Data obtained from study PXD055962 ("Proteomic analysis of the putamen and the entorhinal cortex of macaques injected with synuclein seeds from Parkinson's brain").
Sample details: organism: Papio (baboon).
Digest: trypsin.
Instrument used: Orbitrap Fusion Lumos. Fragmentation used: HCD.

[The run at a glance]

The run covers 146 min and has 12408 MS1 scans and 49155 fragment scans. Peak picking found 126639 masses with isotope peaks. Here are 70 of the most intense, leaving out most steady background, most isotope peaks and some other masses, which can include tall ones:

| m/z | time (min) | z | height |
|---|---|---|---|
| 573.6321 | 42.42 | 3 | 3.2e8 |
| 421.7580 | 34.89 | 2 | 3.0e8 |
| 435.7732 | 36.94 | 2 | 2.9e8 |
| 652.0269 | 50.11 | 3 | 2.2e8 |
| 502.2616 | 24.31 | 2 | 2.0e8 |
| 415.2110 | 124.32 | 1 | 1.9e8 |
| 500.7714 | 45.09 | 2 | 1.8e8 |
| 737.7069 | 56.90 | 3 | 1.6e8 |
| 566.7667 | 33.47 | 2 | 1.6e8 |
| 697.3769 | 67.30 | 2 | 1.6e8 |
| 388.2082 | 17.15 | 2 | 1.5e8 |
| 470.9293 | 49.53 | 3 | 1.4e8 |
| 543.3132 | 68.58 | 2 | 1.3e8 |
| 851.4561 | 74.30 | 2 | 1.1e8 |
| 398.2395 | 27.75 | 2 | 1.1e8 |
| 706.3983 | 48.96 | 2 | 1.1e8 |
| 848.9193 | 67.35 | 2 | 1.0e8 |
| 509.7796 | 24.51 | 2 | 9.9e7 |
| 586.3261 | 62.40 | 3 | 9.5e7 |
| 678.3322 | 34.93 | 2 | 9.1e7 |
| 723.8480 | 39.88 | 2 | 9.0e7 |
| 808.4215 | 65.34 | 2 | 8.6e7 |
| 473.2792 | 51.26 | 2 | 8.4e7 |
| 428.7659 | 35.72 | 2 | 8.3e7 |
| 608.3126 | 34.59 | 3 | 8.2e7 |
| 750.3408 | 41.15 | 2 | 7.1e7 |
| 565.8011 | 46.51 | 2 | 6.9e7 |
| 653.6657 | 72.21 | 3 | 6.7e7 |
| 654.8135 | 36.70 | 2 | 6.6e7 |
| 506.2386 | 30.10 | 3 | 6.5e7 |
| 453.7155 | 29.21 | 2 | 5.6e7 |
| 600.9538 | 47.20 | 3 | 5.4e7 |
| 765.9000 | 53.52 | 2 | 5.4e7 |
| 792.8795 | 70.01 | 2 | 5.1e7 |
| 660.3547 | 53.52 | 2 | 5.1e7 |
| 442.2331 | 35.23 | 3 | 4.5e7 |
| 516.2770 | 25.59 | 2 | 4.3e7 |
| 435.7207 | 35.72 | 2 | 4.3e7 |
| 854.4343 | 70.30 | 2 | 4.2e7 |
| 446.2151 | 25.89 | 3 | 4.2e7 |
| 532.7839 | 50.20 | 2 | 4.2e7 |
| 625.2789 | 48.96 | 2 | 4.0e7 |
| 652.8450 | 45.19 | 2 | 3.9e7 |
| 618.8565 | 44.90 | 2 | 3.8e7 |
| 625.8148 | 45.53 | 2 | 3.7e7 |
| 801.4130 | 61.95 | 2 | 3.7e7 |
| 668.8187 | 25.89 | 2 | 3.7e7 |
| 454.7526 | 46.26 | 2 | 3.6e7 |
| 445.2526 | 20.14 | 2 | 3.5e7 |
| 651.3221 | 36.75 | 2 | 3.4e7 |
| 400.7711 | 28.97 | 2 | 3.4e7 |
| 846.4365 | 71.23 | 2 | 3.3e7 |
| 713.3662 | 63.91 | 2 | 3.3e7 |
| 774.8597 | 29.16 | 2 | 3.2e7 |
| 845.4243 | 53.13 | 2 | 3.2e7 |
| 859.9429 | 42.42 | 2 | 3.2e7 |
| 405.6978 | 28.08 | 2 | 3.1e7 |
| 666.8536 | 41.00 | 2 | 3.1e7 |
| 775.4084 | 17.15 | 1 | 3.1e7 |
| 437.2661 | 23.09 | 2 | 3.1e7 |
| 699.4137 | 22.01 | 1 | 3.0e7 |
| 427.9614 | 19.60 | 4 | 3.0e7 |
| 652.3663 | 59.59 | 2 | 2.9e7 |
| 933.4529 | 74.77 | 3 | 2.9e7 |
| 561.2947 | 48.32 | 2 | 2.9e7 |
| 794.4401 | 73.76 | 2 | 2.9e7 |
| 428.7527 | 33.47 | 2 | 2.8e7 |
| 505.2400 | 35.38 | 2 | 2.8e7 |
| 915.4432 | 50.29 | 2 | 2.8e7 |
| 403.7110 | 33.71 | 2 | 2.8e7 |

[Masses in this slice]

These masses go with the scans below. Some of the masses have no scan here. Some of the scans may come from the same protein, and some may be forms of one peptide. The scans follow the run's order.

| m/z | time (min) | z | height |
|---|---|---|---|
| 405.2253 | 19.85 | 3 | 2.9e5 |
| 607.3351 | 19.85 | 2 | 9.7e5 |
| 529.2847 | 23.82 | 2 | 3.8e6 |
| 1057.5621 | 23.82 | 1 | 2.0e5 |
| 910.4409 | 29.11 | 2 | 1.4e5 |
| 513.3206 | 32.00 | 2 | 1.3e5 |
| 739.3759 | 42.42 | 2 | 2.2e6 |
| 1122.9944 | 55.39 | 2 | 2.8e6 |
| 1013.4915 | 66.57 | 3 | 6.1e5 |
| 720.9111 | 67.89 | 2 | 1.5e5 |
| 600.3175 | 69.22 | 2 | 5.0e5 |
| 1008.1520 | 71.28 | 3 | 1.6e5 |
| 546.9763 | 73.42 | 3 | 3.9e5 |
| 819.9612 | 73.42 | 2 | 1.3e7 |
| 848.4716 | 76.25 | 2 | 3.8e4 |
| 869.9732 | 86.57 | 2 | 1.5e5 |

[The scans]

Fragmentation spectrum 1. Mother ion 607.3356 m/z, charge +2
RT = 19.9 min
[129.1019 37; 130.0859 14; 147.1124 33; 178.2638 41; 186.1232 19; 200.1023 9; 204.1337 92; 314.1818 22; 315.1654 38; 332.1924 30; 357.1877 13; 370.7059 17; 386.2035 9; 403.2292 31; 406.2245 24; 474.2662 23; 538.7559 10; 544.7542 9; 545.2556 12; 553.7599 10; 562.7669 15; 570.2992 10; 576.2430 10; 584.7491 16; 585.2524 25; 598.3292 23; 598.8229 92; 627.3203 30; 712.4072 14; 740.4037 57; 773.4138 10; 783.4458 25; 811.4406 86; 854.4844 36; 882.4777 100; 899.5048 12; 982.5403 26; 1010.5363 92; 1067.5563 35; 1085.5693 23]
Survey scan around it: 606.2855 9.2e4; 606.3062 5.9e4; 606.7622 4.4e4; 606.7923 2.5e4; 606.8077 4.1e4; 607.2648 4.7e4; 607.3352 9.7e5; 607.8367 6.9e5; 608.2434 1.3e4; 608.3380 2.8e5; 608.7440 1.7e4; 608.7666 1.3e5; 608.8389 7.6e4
Call: RAEVNGLAAQGK (confidence 99%)
Protein: Fructose-bisphosphate aldolase (ALDOC, A0A096P398, Papio anubis)
Marked peaks:
- 129.1019: y1-H2O
- 130.0859: y1-NH3
- 147.1124: y1
- 186.1232: y2-H2O
- 200.1023: internal AQ
- 204.1337: y2
- 314.1818: y3-H2O
- 315.1654: y3-NH3
- 332.1924: y3
- 357.1877: b3
- 370.7059: b7^2
- 386.2035: y4-NH3
- 403.2292: y4
- 406.2245: b8^2
- 474.2662: y5
- 570.2992: b5
- 598.3292: precursor-H2O^2
- 598.8229: precursor-NH3^2
- 627.3203: b6
- 712.4072: a7
- 740.4037: b7
- 783.4458: a8
- 811.4406: b8
- 854.4844: a9
- 882.4777: b9
- 982.5403: a10
- 1010.5363: b10
- 1067.5563: b11

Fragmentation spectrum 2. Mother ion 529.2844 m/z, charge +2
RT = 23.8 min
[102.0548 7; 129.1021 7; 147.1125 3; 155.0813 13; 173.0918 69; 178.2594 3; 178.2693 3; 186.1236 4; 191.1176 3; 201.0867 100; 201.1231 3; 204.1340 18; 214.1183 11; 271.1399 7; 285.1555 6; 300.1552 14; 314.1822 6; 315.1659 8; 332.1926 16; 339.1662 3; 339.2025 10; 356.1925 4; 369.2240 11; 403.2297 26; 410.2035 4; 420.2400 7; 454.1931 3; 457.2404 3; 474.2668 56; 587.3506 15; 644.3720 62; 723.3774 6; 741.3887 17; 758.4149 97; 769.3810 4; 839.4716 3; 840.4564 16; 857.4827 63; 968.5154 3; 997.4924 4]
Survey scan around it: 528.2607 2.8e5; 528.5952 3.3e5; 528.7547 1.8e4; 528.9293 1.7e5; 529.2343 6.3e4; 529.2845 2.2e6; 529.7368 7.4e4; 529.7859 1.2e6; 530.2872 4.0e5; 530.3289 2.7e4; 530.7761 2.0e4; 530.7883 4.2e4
Against scan 1, this peptide measures about 156.10 Da lighter. Shared peaks include that scan's y1, y2, y3, y4 and y5. Shifted by that mass: that scan's b3 to 201.0867 (b2 here).
Call: AEVNGLAAQGK (confidence 99%)
Protein: Fructose-bisphosphate aldolase (ALDOC, A0A096P398, Papio anubis)
Marked peaks:
- 102.0548: immonium E
- 129.1021: y1-H2O
- 147.1125: y1
- 173.0918: a2
- 186.1236: y2-H2O
- 201.0867: b2
- 204.1340: y2
- 214.1183: internal VN
- 271.1399: internal VNG
- 285.1555: internal NGL
- 300.1552: b3
- 314.1822: y3-H2O
- 315.1659: y3-NH3
- 332.1926: y3
- 356.1925: internal NGLA
- 403.2297: y4
- 454.1931: b5-NH3
- 457.2404: y5-NH3
- 474.2668: y5
- 587.3506: y6
- 644.3720: y7
- 741.3887: y8-NH3
- 758.4149: y8
- 840.4564: y9-NH3
- 857.4827: y9
- 968.5154: y10-H2O

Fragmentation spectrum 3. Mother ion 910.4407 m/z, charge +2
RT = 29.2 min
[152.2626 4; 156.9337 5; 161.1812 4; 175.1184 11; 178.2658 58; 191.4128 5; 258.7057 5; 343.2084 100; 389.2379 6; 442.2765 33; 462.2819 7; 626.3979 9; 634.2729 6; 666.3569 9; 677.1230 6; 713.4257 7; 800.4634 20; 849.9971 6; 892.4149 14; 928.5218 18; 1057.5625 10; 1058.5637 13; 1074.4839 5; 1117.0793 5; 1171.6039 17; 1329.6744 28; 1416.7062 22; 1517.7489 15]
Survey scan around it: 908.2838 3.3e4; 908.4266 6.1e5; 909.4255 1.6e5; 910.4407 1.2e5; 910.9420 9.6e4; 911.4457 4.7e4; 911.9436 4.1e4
Call: SSQTSGTNEQSSAIVPAR (confidence 99%)
Protein: General vesicular transport factor p115 (USO1, A0A2I3LTI2, Papio anubis)
Marked peaks:
- 175.1184: y1
- 343.2084: y3
- 442.2765: y4
- 626.3979: y6
- 713.4257: y7
- 800.4634: y8
- 928.5218: y9
- 1057.5625: y10
- 1058.5637: y10 iso1
- 1171.6039: y11
- 1329.6744: y13
- 1416.7062: y14
- 1517.7489: y15

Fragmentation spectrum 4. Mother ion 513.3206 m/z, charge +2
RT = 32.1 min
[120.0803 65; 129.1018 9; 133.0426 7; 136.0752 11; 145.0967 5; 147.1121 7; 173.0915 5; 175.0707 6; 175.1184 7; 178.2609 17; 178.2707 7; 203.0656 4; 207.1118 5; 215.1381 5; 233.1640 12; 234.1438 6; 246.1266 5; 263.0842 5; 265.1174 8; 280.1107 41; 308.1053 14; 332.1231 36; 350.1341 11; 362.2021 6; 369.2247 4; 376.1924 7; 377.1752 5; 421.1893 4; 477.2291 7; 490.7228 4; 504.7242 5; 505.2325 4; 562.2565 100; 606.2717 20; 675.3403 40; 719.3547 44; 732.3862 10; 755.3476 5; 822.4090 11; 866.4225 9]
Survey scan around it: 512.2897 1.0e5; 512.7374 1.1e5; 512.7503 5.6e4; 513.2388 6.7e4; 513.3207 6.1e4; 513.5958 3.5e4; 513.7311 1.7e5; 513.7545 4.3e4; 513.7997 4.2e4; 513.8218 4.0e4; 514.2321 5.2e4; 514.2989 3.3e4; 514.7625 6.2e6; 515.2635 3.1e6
Call: ELIQLGKPK (confidence 60%)
Protein: Transcription factor A, mitochondrial (A0A096P577, Papio anubis), if the peptide is right
Marked peaks:
- 129.1018: y1-H2O
- 147.1121: y1
- 215.1381: a2
Probable co-eluting peptide: DSFIGENSR, 2+, precursor 512.74. Ions: y1 175.1184, b2 203.0656, b3 350.1341, y3 376.1924, y4 505.2325, y5 562.2565, y6 675.3403, y7 822.4090

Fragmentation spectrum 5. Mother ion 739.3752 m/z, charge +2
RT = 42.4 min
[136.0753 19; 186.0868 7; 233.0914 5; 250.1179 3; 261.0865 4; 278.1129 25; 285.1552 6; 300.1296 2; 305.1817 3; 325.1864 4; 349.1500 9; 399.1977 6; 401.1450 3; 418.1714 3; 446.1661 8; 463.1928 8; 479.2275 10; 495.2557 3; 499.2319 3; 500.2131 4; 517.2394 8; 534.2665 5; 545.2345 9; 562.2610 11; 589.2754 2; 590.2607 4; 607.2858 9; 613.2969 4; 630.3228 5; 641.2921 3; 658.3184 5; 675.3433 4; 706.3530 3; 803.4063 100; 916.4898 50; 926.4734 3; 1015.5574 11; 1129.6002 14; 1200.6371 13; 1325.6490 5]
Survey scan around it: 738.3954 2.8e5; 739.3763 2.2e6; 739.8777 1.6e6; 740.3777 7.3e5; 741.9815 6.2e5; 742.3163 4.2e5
Call: YNANVLPVQC[Propionamide]TGK (confidence 90%)
Protein: Sodium/potassium-transporting ATPase subunit beta (ATP1B1, A0A096MRZ6, Papio anubis)
Marked peaks:
- 136.0753: immonium Y
- 186.0868: internal NA
- 250.1179: a2
- 261.0865: b2-NH3
- 278.1129: b2
- 285.1552: internal ANV
- 300.1296: internal NAN
- 305.1817: y3
- 325.1864: internal PVQ
- 349.1500: b3
- 399.1977: internal NANV
- 446.1661: b4-NH3
- 463.1928: b4
- 479.2275: y4
- 499.2319: internal PVQC[Propionamide]
- 534.2665: a5
- 545.2345: b5-NH3
- 562.2610: b5
- 589.2754: y5-H2O
- 590.2607: y5-NH3
- 607.2858: y5
- 658.3184: b6-NH3
- 675.3433: b6
- 706.3530: y6
- 803.4063: y7
- 916.4898: y8
- 1015.5574: y9
- 1129.6002: y10
- 1200.6371: y11

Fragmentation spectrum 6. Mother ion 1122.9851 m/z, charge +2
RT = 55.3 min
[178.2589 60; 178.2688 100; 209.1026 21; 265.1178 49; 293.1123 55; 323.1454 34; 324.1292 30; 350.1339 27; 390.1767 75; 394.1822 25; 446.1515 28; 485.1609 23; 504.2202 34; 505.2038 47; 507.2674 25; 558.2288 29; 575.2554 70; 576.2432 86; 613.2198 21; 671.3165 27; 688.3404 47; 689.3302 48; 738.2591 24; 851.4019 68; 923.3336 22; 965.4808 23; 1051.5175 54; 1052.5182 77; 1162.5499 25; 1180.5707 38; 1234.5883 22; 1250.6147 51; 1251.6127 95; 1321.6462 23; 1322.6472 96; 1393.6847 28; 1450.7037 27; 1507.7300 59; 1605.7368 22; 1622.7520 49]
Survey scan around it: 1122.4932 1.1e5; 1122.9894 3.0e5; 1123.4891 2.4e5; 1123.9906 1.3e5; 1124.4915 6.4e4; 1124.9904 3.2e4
Call: YEGSGEDGGAAAQ[Deamidated]SLYIANHAY (confidence 90%)
Protein: Fructose-bisphosphate aldolase (ALDOC, A0A096P398, Papio anubis)
Marked peaks:
- 209.1026: internal HA
- 265.1178: a2
- 293.1123: b2
- 323.1454: internal ANH
- 350.1339: b3
- 390.1767: y3
- 394.1822: internal ANHA
- 504.2202: y4
- 558.2288: y5-NH3
- 575.2554: y5
- 671.3165: y6-NH3
- 688.3404: y6
- 738.2591: b7
- 851.4019: y7
- 923.3336: b10
- 1051.5175: y9
- 1162.5499: y10-H2O
- 1180.5707: y10
- 1234.5883: y11-NH3
- 1251.6127: y11
- 1322.6472: y12
- 1393.6847: y13
- 1450.7037: y14
- 1507.7300: y15
- 1605.7368: y16-NH3
- 1622.7520: y16

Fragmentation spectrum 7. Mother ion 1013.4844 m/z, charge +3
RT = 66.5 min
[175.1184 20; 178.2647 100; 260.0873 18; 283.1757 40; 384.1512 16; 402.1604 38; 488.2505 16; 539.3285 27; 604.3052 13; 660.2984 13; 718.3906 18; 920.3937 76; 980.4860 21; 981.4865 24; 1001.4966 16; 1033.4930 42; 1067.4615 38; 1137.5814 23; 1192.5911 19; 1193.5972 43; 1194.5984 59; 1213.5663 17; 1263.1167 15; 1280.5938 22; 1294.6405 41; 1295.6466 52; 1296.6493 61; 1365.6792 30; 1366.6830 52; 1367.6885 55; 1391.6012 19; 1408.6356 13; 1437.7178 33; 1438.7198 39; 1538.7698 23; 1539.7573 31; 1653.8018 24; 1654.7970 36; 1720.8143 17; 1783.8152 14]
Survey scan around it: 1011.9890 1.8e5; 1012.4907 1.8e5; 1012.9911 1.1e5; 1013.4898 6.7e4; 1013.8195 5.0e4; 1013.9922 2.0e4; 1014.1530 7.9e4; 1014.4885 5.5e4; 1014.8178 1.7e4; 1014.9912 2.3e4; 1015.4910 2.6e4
Call: SGDAAIVEMVPGKPM[Oxidation]C[Carbamidomethyl]VESFSQYPPLGR (confidence 60%)
Protein: a variant or close relative of Elongation factor 1-alpha (EEF1A1, A9X189, Papio anubis), if the peptide is right
Marked peaks:
- 175.1184: y1
- 260.0873: b3
- 384.1512: b5-H2O
- 402.1604: b5
- 539.3285: y5
- 1001.4966: y18-CH4SO^2
- 1033.4930: y18^2
- 1783.8152: y15

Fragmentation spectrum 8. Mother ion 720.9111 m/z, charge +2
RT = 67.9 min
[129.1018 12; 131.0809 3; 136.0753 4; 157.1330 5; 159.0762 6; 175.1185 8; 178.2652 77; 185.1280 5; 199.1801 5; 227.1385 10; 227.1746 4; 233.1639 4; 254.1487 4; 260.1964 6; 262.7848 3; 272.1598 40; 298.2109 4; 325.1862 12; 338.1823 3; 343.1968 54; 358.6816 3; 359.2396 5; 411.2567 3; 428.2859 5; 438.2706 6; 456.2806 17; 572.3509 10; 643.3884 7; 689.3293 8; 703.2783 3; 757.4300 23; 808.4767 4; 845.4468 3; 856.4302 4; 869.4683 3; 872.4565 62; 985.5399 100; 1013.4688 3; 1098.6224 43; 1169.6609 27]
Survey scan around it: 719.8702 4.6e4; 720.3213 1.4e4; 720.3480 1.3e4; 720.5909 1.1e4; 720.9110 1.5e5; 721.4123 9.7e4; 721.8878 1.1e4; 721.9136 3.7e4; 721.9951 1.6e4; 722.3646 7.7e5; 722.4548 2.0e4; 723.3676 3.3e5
Call: SALAILDNANVLAR (confidence 99%)
Protein: Fructose-bisphosphate aldolase (ALDOC, A0A096P398, Papio anubis)
Marked peaks:
- 131.0809: a2
- 157.1330: internal AL-CO
- 159.0762: b2
- 175.1185: y1
- 185.1280: internal AL
- 199.1801: internal IL-CO
- 227.1746: internal IL
- 254.1487: b3-H2O
- 272.1598: b3
- 298.2109: internal LAI
- 325.1862: b4-H2O
- 343.1968: b4
- 359.2396: y3
- 428.2859: a5
- 438.2706: b5-H2O
- 456.2806: b5
- 572.3509: y5
- 643.3884: y6
- 757.4300: y7
- 869.4683: b9
- 872.4565: y8
- 985.5399: y9
- 1098.6224: y10
- 1169.6609: y11

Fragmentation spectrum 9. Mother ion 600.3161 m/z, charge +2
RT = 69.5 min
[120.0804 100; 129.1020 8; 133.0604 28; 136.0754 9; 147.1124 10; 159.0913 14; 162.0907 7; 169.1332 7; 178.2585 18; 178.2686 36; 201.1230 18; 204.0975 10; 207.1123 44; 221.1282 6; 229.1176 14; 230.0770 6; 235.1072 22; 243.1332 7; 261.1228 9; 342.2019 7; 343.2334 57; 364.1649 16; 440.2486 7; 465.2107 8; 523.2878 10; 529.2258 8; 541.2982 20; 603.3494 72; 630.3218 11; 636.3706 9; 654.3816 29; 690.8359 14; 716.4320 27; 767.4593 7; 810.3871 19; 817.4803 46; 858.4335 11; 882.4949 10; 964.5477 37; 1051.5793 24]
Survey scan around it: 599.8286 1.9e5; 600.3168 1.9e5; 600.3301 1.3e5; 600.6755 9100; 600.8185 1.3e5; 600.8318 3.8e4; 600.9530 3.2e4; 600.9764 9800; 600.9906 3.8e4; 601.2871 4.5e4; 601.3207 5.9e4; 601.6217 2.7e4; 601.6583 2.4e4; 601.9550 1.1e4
Call: TPSALAILDNAN (confidence 99%)
Protein: Fructose-bisphosphate aldolase (ALDOC, A0A096P398, Papio anubis)
Marked peaks:
- 133.0604: y1
- 204.0975: y2
- 523.2878: b6-H2O
- 529.2258: y5-NH3
- 541.2982: b6
- 636.3706: b7-H2O
- 654.3816: b7
- 767.4593: b8
- 882.4949: b9

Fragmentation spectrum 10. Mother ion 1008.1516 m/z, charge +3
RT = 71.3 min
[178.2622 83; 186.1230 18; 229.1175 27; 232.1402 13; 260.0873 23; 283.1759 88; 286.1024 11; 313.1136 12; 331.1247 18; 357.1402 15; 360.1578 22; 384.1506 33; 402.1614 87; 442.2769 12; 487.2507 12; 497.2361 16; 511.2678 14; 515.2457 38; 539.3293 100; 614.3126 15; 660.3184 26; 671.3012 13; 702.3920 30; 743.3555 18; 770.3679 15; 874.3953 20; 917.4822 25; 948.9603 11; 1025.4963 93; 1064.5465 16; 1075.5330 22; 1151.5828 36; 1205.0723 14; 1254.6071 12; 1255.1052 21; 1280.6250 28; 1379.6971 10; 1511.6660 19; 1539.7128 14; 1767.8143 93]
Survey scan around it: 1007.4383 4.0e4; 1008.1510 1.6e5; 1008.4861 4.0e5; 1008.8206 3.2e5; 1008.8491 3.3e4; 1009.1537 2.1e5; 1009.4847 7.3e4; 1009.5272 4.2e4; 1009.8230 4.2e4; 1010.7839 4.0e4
Call: SGDAAIVEMVPGKPMC[Carbamidomethyl]VESFSQYPPLGR (confidence 99%)
Protein: a variant or close relative of Elongation factor 1-alpha (EEF1A1, A9X189, Papio anubis)
Marked peaks:
- 186.1230: internal GK
- 229.1175: internal VE
- 232.1402: y2
- 260.0873: b3
- 283.1759: internal PGK
- 313.1136: b4-H2O
- 331.1247: b4
- 360.1578: internal VEM
- 384.1506: b5-H2O
- 402.1614: b5
- 442.2769: y4
- 487.2507: a6
- 497.2361: b6-H2O
- 511.2678: internal PGKPM
- 515.2457: b6
- 539.3293: y5
- 614.3126: b7
- 671.3012: internal PGKPMC[Carbamidomethyl]
- 702.3920: y6
- 743.3555: b8
- 770.3679: y13^2
- 874.3953: b9
- 917.4822: y8
- 1025.4963: y18^2
- 1064.5465: y9
- 1151.5828: y10
- 1205.0723: y21^2
- 1254.6071: y22^2
- 1255.1052: y22^2 iso1
- 1280.6250: y11
- 1379.6971: y12
- 1539.7128: y13
- 1767.8143: y15

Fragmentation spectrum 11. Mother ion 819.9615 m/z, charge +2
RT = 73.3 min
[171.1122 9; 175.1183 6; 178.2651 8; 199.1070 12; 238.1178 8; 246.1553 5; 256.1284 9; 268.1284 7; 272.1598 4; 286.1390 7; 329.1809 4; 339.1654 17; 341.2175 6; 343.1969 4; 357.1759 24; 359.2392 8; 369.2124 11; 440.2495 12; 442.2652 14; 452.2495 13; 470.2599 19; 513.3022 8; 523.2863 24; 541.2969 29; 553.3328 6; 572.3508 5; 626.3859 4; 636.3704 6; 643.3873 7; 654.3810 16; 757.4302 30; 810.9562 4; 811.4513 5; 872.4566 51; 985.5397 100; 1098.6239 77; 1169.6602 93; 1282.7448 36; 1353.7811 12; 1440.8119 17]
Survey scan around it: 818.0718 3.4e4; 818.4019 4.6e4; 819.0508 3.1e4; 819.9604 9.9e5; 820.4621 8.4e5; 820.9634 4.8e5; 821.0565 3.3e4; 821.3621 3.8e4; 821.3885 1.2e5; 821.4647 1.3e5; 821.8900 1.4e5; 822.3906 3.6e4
Relative to scan 8, this peptide measures about 198.10 Da heavier. Shared peaks include that scan's y3, y5, y6, y7, y8, y9, y10 and y11. Shifted by that mass: scan 8's b2 to 357.1759 (b4 here), b3 to 470.2599 (b5 here), b4 to 541.2969 (b6 here), b5 to 654.3810 (b7 here).
Call: TPSALAILDNANVLAR (confidence 99%)
Protein: Fructose-bisphosphate aldolase (ALDOC, A0A096P398, Papio anubis)
Marked peaks:
- 171.1122: a2
- 175.1183: y1
- 199.1070: b2
- 238.1178: internal PSA-H2O
- 246.1553: y2
- 256.1284: internal PSA
- 268.1284: b3-H2O
- 272.1598: internal SAL
- 286.1390: b3
- 329.1809: a4
- 339.1654: b4-H2O
- 343.1969: internal SALA
- 357.1759: b4
- 359.2392: y3
- 369.2124: internal PSAL
- 440.2495: internal PSALA
- 442.2652: a5
- 452.2495: b5-H2O
- 470.2599: b5
- 513.3022: a6
- 523.2863: b6-H2O
- 541.2969: b6
- 553.3328: internal PSALAI
- 572.3508: y5
- 626.3859: a7
- 636.3704: b7-H2O
- 643.3873: y6
- 654.3810: b7
- 757.4302: y7
- 810.9562: precursor-H2O^2
- 811.4513: precursor-NH3^2
- 872.4566: y8
- 985.5397: y9
- 1098.6239: y10
- 1169.6602: y11
- 1282.7448: y12
- 1353.7811: y13
- 1440.8119: y14

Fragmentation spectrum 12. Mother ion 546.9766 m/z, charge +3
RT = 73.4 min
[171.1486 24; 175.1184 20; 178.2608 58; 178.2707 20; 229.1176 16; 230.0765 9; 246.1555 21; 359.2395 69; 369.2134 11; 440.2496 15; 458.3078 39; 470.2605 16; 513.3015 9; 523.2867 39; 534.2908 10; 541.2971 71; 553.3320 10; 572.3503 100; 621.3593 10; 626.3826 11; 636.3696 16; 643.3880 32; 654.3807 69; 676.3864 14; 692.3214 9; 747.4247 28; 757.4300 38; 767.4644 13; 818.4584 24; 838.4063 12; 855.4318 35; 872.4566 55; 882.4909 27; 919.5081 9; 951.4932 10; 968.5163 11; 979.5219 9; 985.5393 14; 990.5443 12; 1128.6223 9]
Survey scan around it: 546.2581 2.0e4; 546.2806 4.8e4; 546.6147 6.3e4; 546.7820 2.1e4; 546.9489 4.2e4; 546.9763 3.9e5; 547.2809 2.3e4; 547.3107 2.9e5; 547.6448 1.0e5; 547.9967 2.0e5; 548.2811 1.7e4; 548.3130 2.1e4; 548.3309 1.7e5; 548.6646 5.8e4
Same neutral mass as scan 11, at another charge and at about the same time. Shared peaks include that scan's y1, y2, y3, y5, y6, y7, y8 and y9.
Call: TPSALAILDNANVLAR (confidence 99%)
Protein: Fructose-bisphosphate aldolase (ALDOC, A0A096P398, Papio anubis)
Marked peaks:
- 175.1184: y1
- 229.1176: internal LD
- 230.0765: internal DN
- 246.1555: y2
- 359.2395: y3
- 369.2134: internal PSAL
- 440.2496: internal PSALA
- 458.3078: y4
- 470.2605: b5
- 513.3015: a6
- 523.2867: b6-H2O
- 541.2971: b6
- 553.3320: internal PSALAI
- 572.3503: y5
- 626.3826: a7
- 636.3696: b7-H2O
- 643.3880: y6
- 654.3807: b7
- 757.4300: y7
- 767.4644: b8
- 855.4318: y8-NH3
- 872.4566: y8
- 882.4909: b9
- 968.5163: y9-NH3
- 985.5393: y9

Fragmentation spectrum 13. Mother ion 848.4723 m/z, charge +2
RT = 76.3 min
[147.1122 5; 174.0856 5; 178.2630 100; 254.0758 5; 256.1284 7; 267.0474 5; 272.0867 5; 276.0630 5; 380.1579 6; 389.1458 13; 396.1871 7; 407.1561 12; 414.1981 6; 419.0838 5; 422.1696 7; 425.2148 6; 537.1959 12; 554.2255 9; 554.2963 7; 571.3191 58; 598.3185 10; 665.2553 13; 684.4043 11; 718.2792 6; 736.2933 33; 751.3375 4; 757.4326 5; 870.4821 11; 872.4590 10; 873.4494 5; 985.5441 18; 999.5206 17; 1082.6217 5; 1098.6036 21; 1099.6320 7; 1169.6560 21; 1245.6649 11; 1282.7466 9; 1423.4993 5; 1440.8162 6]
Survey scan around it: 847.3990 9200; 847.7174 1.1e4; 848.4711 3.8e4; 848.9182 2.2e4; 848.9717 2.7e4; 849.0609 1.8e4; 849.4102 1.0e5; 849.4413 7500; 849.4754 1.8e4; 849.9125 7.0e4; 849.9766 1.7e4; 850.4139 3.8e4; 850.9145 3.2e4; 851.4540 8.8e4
Call: [Carbamidomethyl]-TPSALAILDNANVLAR (confidence 35%)
Protein: Fructose-bisphosphate aldolase (ALDOC, A0A096P398, Papio anubis), if the peptide is right
Marked peaks:
- 256.1284: b2
- 396.1871: b4-H2O
- 414.1981: b4
- 598.3185: b6
- 757.4326: y7
- 872.4590: y8
- 985.5441: y9
- 1169.6560: y11
- 1282.7466: y12
- 1440.8162: y14

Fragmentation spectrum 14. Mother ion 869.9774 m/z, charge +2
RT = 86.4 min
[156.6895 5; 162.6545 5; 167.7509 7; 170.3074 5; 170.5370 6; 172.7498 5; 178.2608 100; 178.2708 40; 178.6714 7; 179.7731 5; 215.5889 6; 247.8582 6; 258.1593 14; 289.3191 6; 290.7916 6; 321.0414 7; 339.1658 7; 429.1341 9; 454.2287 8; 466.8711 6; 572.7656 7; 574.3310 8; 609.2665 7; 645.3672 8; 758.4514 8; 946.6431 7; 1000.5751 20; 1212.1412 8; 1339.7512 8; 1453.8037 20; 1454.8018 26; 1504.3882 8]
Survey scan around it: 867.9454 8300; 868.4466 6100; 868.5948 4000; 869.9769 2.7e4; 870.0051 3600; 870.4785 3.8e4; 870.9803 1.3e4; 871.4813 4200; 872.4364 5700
Call: WVGGPEIELIAIATGGR (confidence 90%)
Protein: T-complex protein 1 subunit epsilon (CCT5, A0A096MWK0, Papio anubis)
Marked peaks:
- 258.1593: a2
- 574.3310: y6
- 645.3672: y7
- 758.4514: y8
- 1000.5751: y10
- 1339.7512: y13
- 1453.8037: y15
- 1454.8018: y15 iso1

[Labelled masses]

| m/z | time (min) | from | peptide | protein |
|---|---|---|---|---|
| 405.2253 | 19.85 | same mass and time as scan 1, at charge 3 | RAEVNGLAAQGK | ALDOC |
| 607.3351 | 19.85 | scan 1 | RAEVNGLAAQGK | ALDOC |
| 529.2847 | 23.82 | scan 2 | AEVNGLAAQGK | ALDOC |
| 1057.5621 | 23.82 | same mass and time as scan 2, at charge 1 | AEVNGLAAQGK | ALDOC |
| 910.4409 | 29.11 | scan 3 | SSQTSGTNEQSSAIVPAR | USO1 |
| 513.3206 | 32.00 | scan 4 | ELIQLGKPK (uncertain) | Transcription factor A, mitochondrial (A0A096P577), if the peptide is right |
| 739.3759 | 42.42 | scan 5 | YNANVLPVQC[Propionamide]TGK | ATP1B1 |
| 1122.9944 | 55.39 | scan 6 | YEGSGEDGGAAAQ[Deamidated]SLYIANHAY | ALDOC |
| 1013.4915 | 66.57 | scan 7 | SGDAAIVEMVPGKPM[Oxidation]C[Carbamidomethyl]VESFSQYPPLGR (uncertain) | a variant or close relative of EEF1A1, if the peptide is right |
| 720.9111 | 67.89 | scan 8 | SALAILDNANVLAR | ALDOC |
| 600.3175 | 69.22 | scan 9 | TPSALAILDNAN | ALDOC |
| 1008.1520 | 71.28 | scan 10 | SGDAAIVEMVPGKPMC[Carbamidomethyl]VESFSQYPPLGR | a variant or close relative of EEF1A1 |
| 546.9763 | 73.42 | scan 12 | TPSALAILDNANVLAR | ALDOC |
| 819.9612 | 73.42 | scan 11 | TPSALAILDNANVLAR | ALDOC |
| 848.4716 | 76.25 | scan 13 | [Carbamidomethyl]-TPSALAILDNANVLAR (only a guess) | ALDOC, if the peptide is right |
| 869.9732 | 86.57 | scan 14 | WVGGPEIELIAIATGGR | CCT5 |

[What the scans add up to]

- Scans 1, 2, 6, 8, 9, 11 and 12: 6 peptides of Fructose-bisphosphate aldolase (ALDOC, A0A096P398, Papio anubis). These scans cover residues 158-173 and 331-364 of its 364 residues. Scan 13 may belong here too.